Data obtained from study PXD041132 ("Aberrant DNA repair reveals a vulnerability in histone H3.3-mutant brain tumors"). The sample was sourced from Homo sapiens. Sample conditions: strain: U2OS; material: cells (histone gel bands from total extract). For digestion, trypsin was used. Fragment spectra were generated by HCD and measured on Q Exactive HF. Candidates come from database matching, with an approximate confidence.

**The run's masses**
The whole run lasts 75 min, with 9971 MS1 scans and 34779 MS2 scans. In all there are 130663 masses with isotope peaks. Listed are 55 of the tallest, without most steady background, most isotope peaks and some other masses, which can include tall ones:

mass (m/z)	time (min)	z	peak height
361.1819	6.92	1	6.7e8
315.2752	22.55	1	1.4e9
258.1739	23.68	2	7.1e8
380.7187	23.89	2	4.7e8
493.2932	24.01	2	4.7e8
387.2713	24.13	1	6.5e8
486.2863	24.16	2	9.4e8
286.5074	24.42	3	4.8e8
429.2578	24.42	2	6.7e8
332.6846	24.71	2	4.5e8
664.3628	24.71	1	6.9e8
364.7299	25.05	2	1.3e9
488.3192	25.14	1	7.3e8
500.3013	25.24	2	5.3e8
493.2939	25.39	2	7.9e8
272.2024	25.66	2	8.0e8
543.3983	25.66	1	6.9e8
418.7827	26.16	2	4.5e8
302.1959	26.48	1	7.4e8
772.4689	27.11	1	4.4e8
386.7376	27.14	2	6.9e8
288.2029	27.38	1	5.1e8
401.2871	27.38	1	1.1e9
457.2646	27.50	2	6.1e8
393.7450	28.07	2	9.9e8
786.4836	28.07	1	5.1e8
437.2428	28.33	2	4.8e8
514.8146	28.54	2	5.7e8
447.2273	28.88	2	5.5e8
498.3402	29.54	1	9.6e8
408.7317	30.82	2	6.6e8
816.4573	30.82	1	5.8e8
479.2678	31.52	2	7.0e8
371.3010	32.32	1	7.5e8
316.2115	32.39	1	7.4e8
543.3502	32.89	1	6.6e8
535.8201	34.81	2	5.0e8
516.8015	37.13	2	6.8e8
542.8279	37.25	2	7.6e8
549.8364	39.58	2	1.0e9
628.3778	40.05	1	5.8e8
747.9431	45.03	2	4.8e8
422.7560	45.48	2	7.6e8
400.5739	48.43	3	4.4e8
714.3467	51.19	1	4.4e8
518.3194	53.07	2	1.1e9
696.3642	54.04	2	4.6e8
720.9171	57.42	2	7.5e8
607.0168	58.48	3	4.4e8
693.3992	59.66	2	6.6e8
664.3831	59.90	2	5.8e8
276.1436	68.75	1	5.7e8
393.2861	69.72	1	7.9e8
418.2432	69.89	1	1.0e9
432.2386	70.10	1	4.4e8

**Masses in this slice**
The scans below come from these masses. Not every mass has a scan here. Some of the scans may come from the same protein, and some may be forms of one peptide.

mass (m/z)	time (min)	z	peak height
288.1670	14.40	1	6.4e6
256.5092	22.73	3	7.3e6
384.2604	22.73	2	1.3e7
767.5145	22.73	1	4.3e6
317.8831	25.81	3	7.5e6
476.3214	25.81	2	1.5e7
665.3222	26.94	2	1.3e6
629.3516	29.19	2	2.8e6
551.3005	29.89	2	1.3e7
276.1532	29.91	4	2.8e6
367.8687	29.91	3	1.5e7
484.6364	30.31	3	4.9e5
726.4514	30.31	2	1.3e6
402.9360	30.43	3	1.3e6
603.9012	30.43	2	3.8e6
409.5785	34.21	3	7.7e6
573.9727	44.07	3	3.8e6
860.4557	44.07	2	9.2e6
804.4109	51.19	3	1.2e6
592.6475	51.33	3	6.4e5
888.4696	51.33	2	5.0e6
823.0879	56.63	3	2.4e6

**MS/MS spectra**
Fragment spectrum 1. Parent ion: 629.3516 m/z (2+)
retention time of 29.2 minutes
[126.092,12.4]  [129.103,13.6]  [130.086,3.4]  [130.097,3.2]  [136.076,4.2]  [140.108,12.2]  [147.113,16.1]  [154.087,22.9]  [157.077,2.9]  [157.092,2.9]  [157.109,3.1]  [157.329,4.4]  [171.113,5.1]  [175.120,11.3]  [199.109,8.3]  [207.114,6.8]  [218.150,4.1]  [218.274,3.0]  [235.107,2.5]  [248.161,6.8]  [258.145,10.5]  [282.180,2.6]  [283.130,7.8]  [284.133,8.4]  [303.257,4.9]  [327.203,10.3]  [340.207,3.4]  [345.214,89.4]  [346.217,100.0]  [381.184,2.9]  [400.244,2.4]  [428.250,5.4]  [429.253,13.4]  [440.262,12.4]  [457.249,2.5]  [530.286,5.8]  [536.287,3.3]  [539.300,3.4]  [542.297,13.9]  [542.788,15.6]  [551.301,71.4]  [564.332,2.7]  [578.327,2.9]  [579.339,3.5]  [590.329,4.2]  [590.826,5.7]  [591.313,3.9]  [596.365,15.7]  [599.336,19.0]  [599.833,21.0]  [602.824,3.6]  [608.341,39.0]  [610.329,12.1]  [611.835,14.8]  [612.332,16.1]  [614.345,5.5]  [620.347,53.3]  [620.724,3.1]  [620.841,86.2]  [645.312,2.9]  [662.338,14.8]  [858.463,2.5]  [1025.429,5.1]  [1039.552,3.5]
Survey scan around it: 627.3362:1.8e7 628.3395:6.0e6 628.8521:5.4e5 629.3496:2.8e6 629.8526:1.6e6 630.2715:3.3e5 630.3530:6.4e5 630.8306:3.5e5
What each peak is:
175.12 y1+
440.26 y4+
596.37 y5+
858.46 y7+
551.30 y9++
400.24 b3+
662.34 b5+
542.30 b9++
157.11 y1-H2O+
579.34 y5-NH3+
542.79 y9-NH3++
530.29 b4-NH3+
645.31 b5-NH3+
620.35 precursor-H2O++
620.84 precursor-NH3++
Top hit: RSRFDRPPAR
Match probability: 0.95

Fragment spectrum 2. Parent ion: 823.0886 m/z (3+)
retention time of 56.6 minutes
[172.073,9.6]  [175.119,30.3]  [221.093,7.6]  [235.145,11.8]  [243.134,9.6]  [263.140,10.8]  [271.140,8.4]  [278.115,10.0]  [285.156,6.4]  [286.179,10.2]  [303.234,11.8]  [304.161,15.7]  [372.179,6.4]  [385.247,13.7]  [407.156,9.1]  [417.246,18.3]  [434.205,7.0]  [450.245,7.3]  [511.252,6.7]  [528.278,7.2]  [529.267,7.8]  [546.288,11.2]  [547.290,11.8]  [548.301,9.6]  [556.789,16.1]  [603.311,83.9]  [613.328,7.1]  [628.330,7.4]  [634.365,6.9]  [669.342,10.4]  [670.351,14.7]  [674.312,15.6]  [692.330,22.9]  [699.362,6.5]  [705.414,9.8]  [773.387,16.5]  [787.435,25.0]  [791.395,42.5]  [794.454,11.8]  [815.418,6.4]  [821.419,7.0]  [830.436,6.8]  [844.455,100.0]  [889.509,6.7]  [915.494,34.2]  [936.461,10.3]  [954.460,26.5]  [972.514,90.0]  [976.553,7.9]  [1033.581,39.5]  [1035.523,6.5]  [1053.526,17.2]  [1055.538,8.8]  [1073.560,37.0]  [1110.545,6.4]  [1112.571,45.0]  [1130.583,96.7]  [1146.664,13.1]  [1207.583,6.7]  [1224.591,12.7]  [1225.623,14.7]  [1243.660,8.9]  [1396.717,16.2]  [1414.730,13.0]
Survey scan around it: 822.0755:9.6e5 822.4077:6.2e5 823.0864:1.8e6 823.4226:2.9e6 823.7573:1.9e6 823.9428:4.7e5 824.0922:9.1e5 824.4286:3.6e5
What each peak is:
175.12 y1+
304.16 y2+
417.25 y3+
546.29 y4+
603.31 y5+
787.44 y6+
844.46 y7+
915.49 y8+
972.51 y9+
1073.56 y10+
1130.58 y11+
1243.66 y12+
1414.73 y14+
221.09 b2+
278.12 b3+
407.16 b4+
692.33 b6+
791.40 b7+
954.46 b8+
1053.53 b9+
1110.55 b10+
1224.59 b11+
669.34 b12++
528.28 y4-H2O+
529.27 y4-NH3+
1112.57 y11-H2O+
556.79 y11-H2O++
613.33 y12-H2O++
670.35 y13-H2O++
1396.72 y14-H2O+
699.36 y14-NH3++
674.31 b6-H2O+
773.39 b7-H2O+
1035.52 b9-H2O+
172.07 internal-GN
235.15 internal-VY-CO
243.13 internal-EL
263.14 internal-VY
271.14 internal-VGN
285.16 internal-GNL
286.18 internal-TK(+56.03)
372.18 internal-ELE
385.25 internal-TK(+56.03)V
434.21 internal-YVGN
Top hit: YGGETK(+56.03)VYVGNLGTGAGK(+56.03)GELER
Match probability: 0.85
Runners-up: something else (0.15)

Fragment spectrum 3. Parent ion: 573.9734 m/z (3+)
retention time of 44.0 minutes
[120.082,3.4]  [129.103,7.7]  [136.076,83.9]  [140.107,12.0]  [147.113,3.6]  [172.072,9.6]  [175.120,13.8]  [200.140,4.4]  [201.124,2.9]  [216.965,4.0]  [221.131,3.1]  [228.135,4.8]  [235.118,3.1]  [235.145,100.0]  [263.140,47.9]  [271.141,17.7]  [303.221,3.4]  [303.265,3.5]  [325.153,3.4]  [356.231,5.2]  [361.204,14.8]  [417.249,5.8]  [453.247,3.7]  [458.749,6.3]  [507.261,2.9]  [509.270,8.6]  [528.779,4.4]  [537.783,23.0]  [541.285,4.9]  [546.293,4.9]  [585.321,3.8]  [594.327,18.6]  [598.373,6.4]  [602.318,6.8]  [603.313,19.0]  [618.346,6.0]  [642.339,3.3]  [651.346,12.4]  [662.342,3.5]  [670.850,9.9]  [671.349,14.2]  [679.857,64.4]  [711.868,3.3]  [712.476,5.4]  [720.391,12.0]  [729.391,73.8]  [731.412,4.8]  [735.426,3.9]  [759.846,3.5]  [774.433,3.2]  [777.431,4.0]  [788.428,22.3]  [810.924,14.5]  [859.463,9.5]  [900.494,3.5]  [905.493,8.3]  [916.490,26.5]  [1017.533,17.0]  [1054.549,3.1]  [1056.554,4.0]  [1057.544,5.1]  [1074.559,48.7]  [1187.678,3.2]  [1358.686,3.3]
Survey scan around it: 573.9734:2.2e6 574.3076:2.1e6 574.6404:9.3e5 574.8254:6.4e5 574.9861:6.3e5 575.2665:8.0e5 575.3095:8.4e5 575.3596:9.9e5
Against scan 2, this peptide measures about 747.35 Da lighter. The peaks in common include scan 2's y1+, y3+, y4+ and y5+.
What each peak is:
175.12 y1+
417.25 y3+
546.29 y4+
603.31 y5+
731.41 y6+
788.43 y7+
859.46 y8+
916.49 y9+
458.75 y9++
1017.53 y10+
509.27 y10++
1074.56 y11+
537.78 y11++
594.33 y12++
651.35 y13++
679.86 y14++
729.39 y15++
810.92 y16++
263.14 b2+
1056.55 y11-H2O+
1057.54 y11-NH3+
528.78 y11-H2O++
585.32 y12-H2O++
642.34 y13-H2O++
670.85 y14-H2O++
671.35 y14-NH3++
720.39 y15-H2O++
235.15 a2+
172.07 internal-GN
200.14 internal-NL-CO
228.14 internal-NL
271.14 internal-VGN
136.08 Y immonium
Top hit: VYVGNLGTGAGKGELER
Match probability: 0.99

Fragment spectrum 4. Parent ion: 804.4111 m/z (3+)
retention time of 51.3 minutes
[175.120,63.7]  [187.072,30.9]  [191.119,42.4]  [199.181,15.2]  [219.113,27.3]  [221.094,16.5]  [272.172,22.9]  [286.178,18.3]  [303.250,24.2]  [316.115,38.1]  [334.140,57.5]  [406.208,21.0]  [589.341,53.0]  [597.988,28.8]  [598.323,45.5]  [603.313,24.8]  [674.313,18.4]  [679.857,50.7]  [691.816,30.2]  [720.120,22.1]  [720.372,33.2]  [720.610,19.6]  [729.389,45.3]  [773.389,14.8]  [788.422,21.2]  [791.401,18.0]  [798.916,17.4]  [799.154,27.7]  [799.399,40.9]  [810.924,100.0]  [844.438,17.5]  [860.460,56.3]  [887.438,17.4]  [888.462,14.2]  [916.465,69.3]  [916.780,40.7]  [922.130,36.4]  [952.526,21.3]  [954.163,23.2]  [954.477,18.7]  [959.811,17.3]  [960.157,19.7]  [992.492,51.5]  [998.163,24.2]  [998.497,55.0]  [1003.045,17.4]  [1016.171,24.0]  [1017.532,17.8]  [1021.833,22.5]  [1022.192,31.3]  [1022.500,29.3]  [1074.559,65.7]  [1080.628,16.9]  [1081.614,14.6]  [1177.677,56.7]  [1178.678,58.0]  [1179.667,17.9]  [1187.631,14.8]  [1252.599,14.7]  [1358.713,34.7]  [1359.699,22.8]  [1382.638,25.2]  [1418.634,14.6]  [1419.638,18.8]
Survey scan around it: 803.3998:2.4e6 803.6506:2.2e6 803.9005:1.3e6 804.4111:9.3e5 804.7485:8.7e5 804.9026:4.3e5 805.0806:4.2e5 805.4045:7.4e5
Compared with scan 2, the neutral mass is about 56.03 Da lighter. Recurring here: scan 2's b2+, b7+, y1+ and y5+. Moved by the same mass: that scan's y7+ to 788.42, y10+ to 1017.53, y11+ to 1074.56, y12+ to 1187.63, y14+ to 1358.71.
What each peak is:
175.12 y1+
603.31 y5+
788.42 y7+
1017.53 y10+
1074.56 y11+
1187.63 y12+
1358.71 y14+
679.86 y14++
729.39 y15++
810.92 y16++
860.46 y17++
952.53 y18++
1003.05 y19++
221.09 b2+
791.40 b7+
674.31 b6-H2O+
773.39 b7-H2O+
Top hit: YGGETK(+56.03)VYVGNLGTGAGKGELER
Match probability: 0.90

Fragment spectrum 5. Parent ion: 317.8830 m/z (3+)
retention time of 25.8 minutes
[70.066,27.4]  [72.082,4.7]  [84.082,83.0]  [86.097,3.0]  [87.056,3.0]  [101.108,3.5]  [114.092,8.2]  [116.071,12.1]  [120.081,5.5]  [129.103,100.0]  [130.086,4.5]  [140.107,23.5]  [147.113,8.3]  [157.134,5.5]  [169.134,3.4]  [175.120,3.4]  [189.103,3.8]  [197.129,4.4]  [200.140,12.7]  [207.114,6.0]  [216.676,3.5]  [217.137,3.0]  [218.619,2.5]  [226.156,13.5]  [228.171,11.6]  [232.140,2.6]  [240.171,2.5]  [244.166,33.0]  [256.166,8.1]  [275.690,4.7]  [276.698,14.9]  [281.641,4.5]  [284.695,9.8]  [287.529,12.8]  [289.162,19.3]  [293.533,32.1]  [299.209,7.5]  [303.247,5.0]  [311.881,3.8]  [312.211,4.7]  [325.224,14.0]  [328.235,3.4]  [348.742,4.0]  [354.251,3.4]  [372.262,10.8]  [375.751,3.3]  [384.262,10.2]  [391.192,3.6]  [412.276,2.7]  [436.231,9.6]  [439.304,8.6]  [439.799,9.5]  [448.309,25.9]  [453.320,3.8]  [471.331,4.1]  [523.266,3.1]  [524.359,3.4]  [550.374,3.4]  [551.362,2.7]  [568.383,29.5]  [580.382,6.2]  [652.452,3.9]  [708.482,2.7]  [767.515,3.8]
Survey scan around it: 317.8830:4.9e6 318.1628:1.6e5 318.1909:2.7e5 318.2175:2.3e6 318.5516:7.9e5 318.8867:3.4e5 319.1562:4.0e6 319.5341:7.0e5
What each peak is:
147.11 y1+
244.17 y2+
372.26 y3+
471.33 y4+
568.38 y5+
284.70 y5++
348.74 y6++
767.52 y7+
256.17 b2+
384.26 b3+
580.38 b5+
708.48 b6+
129.10 y1-H2O+
130.09 y1-NH3+
226.16 y2-H2O+
354.25 y3-H2O+
453.32 y4-H2O+
551.36 y5-NH3+
375.75 y7-NH3++
157.13 a1+
228.17 a2+
311.88 precursor-H2O+++
312.21 precursor-NH3+++
325.22 internal-KPV
70.07 P immonium
72.08 V immonium
84.08 K-NH3 immonium
101.11 K immonium
Top hit: K(+56.03)AKPVKPK
Match probability: 0.85
Runners-up: something else (0.15)

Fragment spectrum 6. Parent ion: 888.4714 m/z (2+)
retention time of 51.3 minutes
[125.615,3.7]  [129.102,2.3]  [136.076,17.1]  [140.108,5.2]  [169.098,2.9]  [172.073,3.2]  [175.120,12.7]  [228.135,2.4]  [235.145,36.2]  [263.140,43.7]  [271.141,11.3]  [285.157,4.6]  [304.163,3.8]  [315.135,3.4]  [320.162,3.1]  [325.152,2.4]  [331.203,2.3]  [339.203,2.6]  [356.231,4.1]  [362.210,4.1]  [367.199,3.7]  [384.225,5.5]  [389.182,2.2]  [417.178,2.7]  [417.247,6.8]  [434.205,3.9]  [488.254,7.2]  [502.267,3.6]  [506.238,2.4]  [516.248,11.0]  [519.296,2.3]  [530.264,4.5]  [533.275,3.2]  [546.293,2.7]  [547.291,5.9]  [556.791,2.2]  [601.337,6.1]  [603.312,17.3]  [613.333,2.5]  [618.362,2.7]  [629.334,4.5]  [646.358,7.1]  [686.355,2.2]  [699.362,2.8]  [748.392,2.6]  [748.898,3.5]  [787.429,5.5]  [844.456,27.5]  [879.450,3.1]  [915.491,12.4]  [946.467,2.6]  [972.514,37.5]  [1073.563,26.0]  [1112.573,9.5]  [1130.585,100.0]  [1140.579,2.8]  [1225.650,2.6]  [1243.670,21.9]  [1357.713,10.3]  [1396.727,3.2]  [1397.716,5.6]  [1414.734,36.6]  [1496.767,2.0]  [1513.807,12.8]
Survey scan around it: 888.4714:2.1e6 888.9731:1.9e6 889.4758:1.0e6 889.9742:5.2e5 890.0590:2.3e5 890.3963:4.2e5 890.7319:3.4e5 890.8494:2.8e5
Compared with scan 3, this peptide measures about 56.03 Da heavier. Shared peaks include scan 3's b2+, y1+, y3+, y4+ and y5+. Shifted by that mass: scan 3's y6+ to 787.43, y7+ to 844.46, y8+ to 915.49, y9+ to 972.51, y10+ to 1073.56.
What each peak is:
175.12 y1+
304.16 y2+
417.25 y3+
546.29 y4+
603.31 y5+
787.43 y6+
844.46 y7+
915.49 y8+
972.51 y9+
1073.56 y10+
1130.59 y11+
1243.67 y12+
1357.71 y13+
1414.73 y14+
1513.81 y15+
263.14 b2+
362.21 b3+
533.28 b5+
646.36 b6+
1112.57 y11-H2O+
556.79 y11-H2O++
1225.65 y12-H2O+
613.33 y12-H2O++
1396.73 y14-H2O+
1397.72 y14-NH3+
699.36 y14-NH3++
1496.77 y15-NH3+
748.90 y15-NH3++
516.25 b5-NH3+
629.33 b6-NH3+
686.36 b7-NH3+
235.15 a2+
618.36 a6+
172.07 internal-GN
228.14 internal-NL
271.14 internal-VGN
285.16 internal-GNL
320.16 internal-YVG
384.23 internal-VGNL
434.21 internal-YVGN
136.08 Y immonium
Top hit: VYVGNLGTGAGK(+56.03)GELER
Match probability: 0.90

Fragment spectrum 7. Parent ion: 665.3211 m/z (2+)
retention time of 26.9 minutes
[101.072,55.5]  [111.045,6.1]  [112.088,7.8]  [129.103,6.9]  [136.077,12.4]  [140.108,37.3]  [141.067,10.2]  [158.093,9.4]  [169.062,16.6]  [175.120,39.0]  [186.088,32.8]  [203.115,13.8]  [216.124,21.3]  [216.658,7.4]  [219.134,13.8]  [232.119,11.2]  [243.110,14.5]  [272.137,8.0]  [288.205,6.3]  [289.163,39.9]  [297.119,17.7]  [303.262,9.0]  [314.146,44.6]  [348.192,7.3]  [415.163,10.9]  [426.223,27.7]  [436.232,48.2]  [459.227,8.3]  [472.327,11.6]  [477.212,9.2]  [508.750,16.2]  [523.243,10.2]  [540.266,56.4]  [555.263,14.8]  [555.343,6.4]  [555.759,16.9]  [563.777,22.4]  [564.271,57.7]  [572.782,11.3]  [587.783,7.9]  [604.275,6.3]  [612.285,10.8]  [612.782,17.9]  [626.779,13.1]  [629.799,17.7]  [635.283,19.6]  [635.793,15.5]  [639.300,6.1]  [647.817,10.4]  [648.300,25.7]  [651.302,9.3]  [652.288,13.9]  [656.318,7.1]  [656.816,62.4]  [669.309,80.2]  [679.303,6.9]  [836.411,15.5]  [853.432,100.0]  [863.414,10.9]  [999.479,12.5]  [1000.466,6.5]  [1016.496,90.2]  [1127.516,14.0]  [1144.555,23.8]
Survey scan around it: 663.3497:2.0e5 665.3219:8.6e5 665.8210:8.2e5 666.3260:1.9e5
What each peak is:
175.12 y1+
289.16 y2+
426.22 y3+
540.27 y4+
669.31 y5+
853.43 y6+
1016.50 y7+
508.75 y7++
1144.56 y8+
572.78 y8++
629.80 y9++
186.09 b2+
314.15 b3+
477.21 b4+
272.14 y2-NH3+
523.24 y4-NH3+
651.30 y5-H2O+
652.29 y5-NH3+
836.41 y6-NH3+
563.78 y8-H2O++
564.27 y8-NH3++
169.06 b2-NH3+
297.12 b3-NH3+
158.09 a2+
656.32 precursor-H2O++
243.11 internal-NQ
348.19 internal-YK(+56.03)
101.07 Q immonium
112.09 R-NH3 immonium
136.08 Y immonium
Top hit: ANQYK(+56.03)ENHNR
Match probability: 0.90

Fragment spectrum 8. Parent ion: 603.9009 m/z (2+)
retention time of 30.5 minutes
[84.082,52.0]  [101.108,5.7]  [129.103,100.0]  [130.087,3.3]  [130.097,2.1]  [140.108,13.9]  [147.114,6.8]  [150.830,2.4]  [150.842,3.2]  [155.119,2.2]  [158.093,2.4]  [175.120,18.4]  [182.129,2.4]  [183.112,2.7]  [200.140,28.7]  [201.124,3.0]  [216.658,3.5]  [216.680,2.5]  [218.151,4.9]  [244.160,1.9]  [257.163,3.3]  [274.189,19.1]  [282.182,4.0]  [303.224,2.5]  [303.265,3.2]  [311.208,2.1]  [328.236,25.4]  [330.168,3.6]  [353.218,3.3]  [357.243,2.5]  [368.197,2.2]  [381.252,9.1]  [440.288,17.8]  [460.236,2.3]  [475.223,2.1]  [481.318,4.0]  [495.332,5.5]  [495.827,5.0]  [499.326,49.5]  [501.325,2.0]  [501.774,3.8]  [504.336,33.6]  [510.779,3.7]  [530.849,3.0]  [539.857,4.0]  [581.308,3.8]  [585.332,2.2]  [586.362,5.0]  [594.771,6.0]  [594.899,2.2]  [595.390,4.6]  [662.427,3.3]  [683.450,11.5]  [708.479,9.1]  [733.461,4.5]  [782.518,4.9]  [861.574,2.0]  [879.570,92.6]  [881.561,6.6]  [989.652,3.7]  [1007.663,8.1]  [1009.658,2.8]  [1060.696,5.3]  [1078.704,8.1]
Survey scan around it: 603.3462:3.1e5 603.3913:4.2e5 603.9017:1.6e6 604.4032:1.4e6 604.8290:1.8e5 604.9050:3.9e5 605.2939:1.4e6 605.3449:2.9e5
Relative to scan 5, this peptide measures about 255.16 Da heavier. Shared peaks include scan 5's b6+ and y1+. Moved by the same mass: that scan's y2+ to 499.33 (y4+ here).
What each peak is:
147.11 y1+
218.15 y2+
499.33 y4+
683.45 y5+
782.52 y6+
879.57 y7+
440.29 y7++
1007.66 y8+
504.34 y8++
1078.70 y9+
539.86 y9++
200.14 b2+
328.24 b3+
708.48 b6+
989.65 b8+
495.33 b8++
1060.70 b9+
530.85 b9++
129.10 y1-H2O+
130.09 y1-NH3+
201.12 y2-NH3+
481.32 y4-H2O+
495.83 y8-NH3++
182.13 b2-H2O+
183.11 b2-NH3+
311.21 b3-NH3+
101.11 a1+
594.90 precursor-H2O++
595.39 precursor-NH3++
282.18 internal-K(+56.03)P
353.22 internal-PK(+56.03)A
381.25 internal-PVK(+56.03)
662.43 internal-PVK(+56.03)PK(+56.03)
733.46 internal-PVK(+56.03)PK(+56.03)A
84.08 K-NH3 immonium
Top hit: KAKPVK(+56.03)PK(+56.03)AK
Match probability: 0.90

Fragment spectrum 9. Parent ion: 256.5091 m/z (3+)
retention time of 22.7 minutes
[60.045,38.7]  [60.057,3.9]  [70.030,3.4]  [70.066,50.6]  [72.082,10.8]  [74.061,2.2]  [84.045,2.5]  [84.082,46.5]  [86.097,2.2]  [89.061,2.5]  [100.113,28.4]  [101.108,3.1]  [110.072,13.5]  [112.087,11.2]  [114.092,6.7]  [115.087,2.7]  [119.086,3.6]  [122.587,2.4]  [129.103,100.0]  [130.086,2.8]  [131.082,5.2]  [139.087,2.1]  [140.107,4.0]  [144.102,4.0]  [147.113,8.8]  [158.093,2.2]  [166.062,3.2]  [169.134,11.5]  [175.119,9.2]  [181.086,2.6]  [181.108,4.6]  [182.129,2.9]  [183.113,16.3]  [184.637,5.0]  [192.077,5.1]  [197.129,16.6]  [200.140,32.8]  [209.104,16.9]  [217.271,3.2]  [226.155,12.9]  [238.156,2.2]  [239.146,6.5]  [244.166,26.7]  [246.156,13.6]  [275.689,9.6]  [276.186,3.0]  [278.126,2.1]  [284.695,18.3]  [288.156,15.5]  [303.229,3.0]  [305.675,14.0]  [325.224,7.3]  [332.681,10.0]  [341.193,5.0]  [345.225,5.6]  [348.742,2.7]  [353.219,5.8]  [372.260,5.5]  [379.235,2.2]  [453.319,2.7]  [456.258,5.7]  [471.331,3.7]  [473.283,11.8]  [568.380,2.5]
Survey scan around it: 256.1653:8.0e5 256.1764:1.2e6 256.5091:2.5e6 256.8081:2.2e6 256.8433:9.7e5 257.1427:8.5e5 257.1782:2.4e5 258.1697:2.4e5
Compared with scan 5, this peptide measures about 184.12 Da lighter. The peaks in common include that scan's y1+, y2+, y3+, y4+, y5+, y5++ and y6++. Moved by the same mass: scan 5's b3+ to 200.14 (b2+ here).
What each peak is:
147.11 y1+
74.06 y1++
244.17 y2+
122.59 y2++
372.26 y3+
471.33 y4+
568.38 y5+
284.70 y5++
348.74 y6++
200.14 b2+
129.10 y1-H2O+
130.09 y1-NH3+
226.16 y2-H2O+
453.32 y4-H2O+
182.13 b2-H2O+
183.11 b2-NH3+
379.24 b4-NH3+
325.22 internal-KPV
70.07 P immonium
72.08 V immonium
84.08 K-NH3 immonium
101.11 K immonium
Top hit: AKPVKPK
Match probability: 0.99

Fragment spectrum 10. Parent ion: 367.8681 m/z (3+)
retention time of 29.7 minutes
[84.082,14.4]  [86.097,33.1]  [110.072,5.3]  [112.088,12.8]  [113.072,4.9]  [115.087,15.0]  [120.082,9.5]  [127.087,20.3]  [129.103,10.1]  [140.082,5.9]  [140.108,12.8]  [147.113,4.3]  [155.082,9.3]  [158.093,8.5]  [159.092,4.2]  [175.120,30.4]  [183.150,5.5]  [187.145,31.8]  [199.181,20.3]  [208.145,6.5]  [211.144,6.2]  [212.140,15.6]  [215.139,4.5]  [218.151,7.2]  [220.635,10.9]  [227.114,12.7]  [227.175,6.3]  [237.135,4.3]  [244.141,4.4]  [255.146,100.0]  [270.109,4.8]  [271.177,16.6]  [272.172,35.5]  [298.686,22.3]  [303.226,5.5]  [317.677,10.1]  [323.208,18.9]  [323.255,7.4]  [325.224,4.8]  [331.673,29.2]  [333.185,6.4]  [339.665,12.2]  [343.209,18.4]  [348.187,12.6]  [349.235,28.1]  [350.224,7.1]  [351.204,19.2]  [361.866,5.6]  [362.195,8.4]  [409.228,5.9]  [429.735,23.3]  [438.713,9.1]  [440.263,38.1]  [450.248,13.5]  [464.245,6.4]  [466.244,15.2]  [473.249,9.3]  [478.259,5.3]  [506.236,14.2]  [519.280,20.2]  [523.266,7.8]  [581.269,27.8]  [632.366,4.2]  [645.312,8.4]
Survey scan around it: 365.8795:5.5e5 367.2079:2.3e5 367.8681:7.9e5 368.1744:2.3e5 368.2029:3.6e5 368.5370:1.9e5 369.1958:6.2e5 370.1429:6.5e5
Relative to scan 1, the neutral mass is about 156.11 Da lighter. The peaks in common include that scan's y1+ and y4+. Shifted by that mass, divided by the ion's charge: that scan's b3+ to 244.14 (b2+ here), b5+ to 506.24 (b4+ here), b9++ to 464.25 (b8++ here).
What each peak is:
175.12 y1+
343.21 y3+
440.26 y4+
220.64 y4++
298.69 y5++
429.74 y7++
244.14 b2+
506.24 b4+
331.67 b5++
464.25 b8++
158.09 y1-NH3+
227.11 b2-NH3+
645.31 b5-NH3+
361.87 precursor-H2O+++
362.20 precursor-NH3+++
466.24 internal-DRPP
112.09 R-NH3 immonium
120.08 F immonium
Top hit: SRFDRPPAR
Match probability: 0.99

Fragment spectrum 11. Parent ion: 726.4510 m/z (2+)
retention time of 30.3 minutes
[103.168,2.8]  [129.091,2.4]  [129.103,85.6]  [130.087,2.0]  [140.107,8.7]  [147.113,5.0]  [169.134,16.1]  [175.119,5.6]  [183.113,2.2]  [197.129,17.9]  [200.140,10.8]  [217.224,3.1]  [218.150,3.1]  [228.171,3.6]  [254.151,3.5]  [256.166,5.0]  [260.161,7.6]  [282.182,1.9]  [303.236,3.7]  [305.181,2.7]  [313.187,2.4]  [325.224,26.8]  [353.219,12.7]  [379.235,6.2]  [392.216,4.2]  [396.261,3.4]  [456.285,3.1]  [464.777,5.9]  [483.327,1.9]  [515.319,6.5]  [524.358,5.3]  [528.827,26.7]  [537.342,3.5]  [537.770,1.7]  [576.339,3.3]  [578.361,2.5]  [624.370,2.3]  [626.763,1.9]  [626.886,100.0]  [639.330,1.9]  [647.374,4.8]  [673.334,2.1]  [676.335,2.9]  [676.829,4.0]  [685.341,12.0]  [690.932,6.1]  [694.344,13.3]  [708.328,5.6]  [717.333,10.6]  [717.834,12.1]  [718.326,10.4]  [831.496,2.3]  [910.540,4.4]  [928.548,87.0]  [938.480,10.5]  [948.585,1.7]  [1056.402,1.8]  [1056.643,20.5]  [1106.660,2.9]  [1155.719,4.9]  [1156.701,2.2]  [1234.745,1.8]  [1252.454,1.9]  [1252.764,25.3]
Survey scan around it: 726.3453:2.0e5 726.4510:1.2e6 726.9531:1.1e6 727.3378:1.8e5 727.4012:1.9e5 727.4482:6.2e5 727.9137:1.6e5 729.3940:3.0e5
Relative to scan 9, the neutral mass is about 684.38 Da heavier. The peaks in common include scan 9's b2+ and y1+. Shifted by that mass, divided by the ion's charge: scan 9's y2+ to 928.55 (y8+ here), y2++ to 464.78 (y8++ here), y3+ to 1056.64 (y9+ here), y4+ to 1155.72 (y10+ here), y5+ to 1252.76 (y11+ here).
What each peak is:
147.11 y1+
218.15 y2+
305.18 y3+
392.22 y4+
576.34 y5+
647.37 y6+
831.50 y7+
928.55 y8+
464.78 y8++
1056.64 y9+
528.83 y9++
1155.72 y10+
578.36 y10++
1252.76 y11+
626.89 y11++
690.93 y12++
200.14 b2+
396.26 b4+
524.36 b5+
1234.75 b11+
129.10 y1-H2O+
130.09 y1-NH3+
910.54 y8-H2O+
183.11 b2-NH3+
379.24 b4-NH3+
169.13 internal-PV-CO
197.13 internal-PV
228.17 internal-VK
256.17 internal-K(+56.03)A
282.18 internal-PK(+56.03)
325.22 internal-KPV
353.22 internal-PK(+56.03)A
537.34 internal-PK(+56.03)AK(+56.03)
624.37 internal-PK(+56.03)AK(+56.03)S
Top hit: AKPVKPK(+56.03)AK(+56.03)SSAK
Match probability: 0.90

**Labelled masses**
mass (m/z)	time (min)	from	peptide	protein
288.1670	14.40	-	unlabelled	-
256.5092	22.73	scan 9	AKPVKPK	H1-0
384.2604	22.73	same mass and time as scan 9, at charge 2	AKPVKPK	H1-0
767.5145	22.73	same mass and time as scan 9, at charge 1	AKPVKPK	H1-0
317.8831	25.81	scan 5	K(+56.03)AKPVKPK	H1-0
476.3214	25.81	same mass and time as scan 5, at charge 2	K(+56.03)AKPVKPK	H1-0
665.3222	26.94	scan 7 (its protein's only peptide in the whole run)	ANQYK(+56.03)ENHNR	COPS7B (rests on one peptide)
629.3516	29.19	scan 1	RSRFDRPPAR	SRSF7
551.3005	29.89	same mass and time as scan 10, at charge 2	SRFDRPPAR	SRSF7
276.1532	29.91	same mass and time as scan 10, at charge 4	SRFDRPPAR	SRSF7
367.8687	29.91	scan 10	SRFDRPPAR	SRSF7
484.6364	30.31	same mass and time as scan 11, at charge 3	AKPVKPK(+56.03)AK(+56.03)SSAK	H1-0
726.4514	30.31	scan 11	AKPVKPK(+56.03)AK(+56.03)SSAK	H1-0
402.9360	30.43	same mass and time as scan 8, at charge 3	KAKPVK(+56.03)PK(+56.03)AK	H1-0
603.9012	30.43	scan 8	KAKPVK(+56.03)PK(+56.03)AK	H1-0
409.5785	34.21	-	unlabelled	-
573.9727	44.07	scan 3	VYVGNLGTGAGKGELER	SRSF7
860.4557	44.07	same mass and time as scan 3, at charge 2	VYVGNLGTGAGKGELER	SRSF7
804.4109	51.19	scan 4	YGGETK(+56.03)VYVGNLGTGAGKGELER	SRSF7
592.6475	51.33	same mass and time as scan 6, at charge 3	VYVGNLGTGAGK(+56.03)GELER	SRSF7
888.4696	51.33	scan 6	VYVGNLGTGAGK(+56.03)GELER	SRSF7
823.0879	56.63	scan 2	YGGETK(+56.03)VYVGNLGTGAGK(+56.03)GELER	SRSF7

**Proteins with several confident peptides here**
- Scans 1, 2, 3, 4, 6 and 10: 4 peptides of Serine/arginine-rich splicing factor 7 (SRSF7, Q16629). These scans cover residues 7-29 and 88-97 of its 238 residues.
- Scans 5, 8, 9 and 11: 4 peptides of Histone H1.0 (H1-0, P07305). These scans cover residues 175-188 of its 194 residues.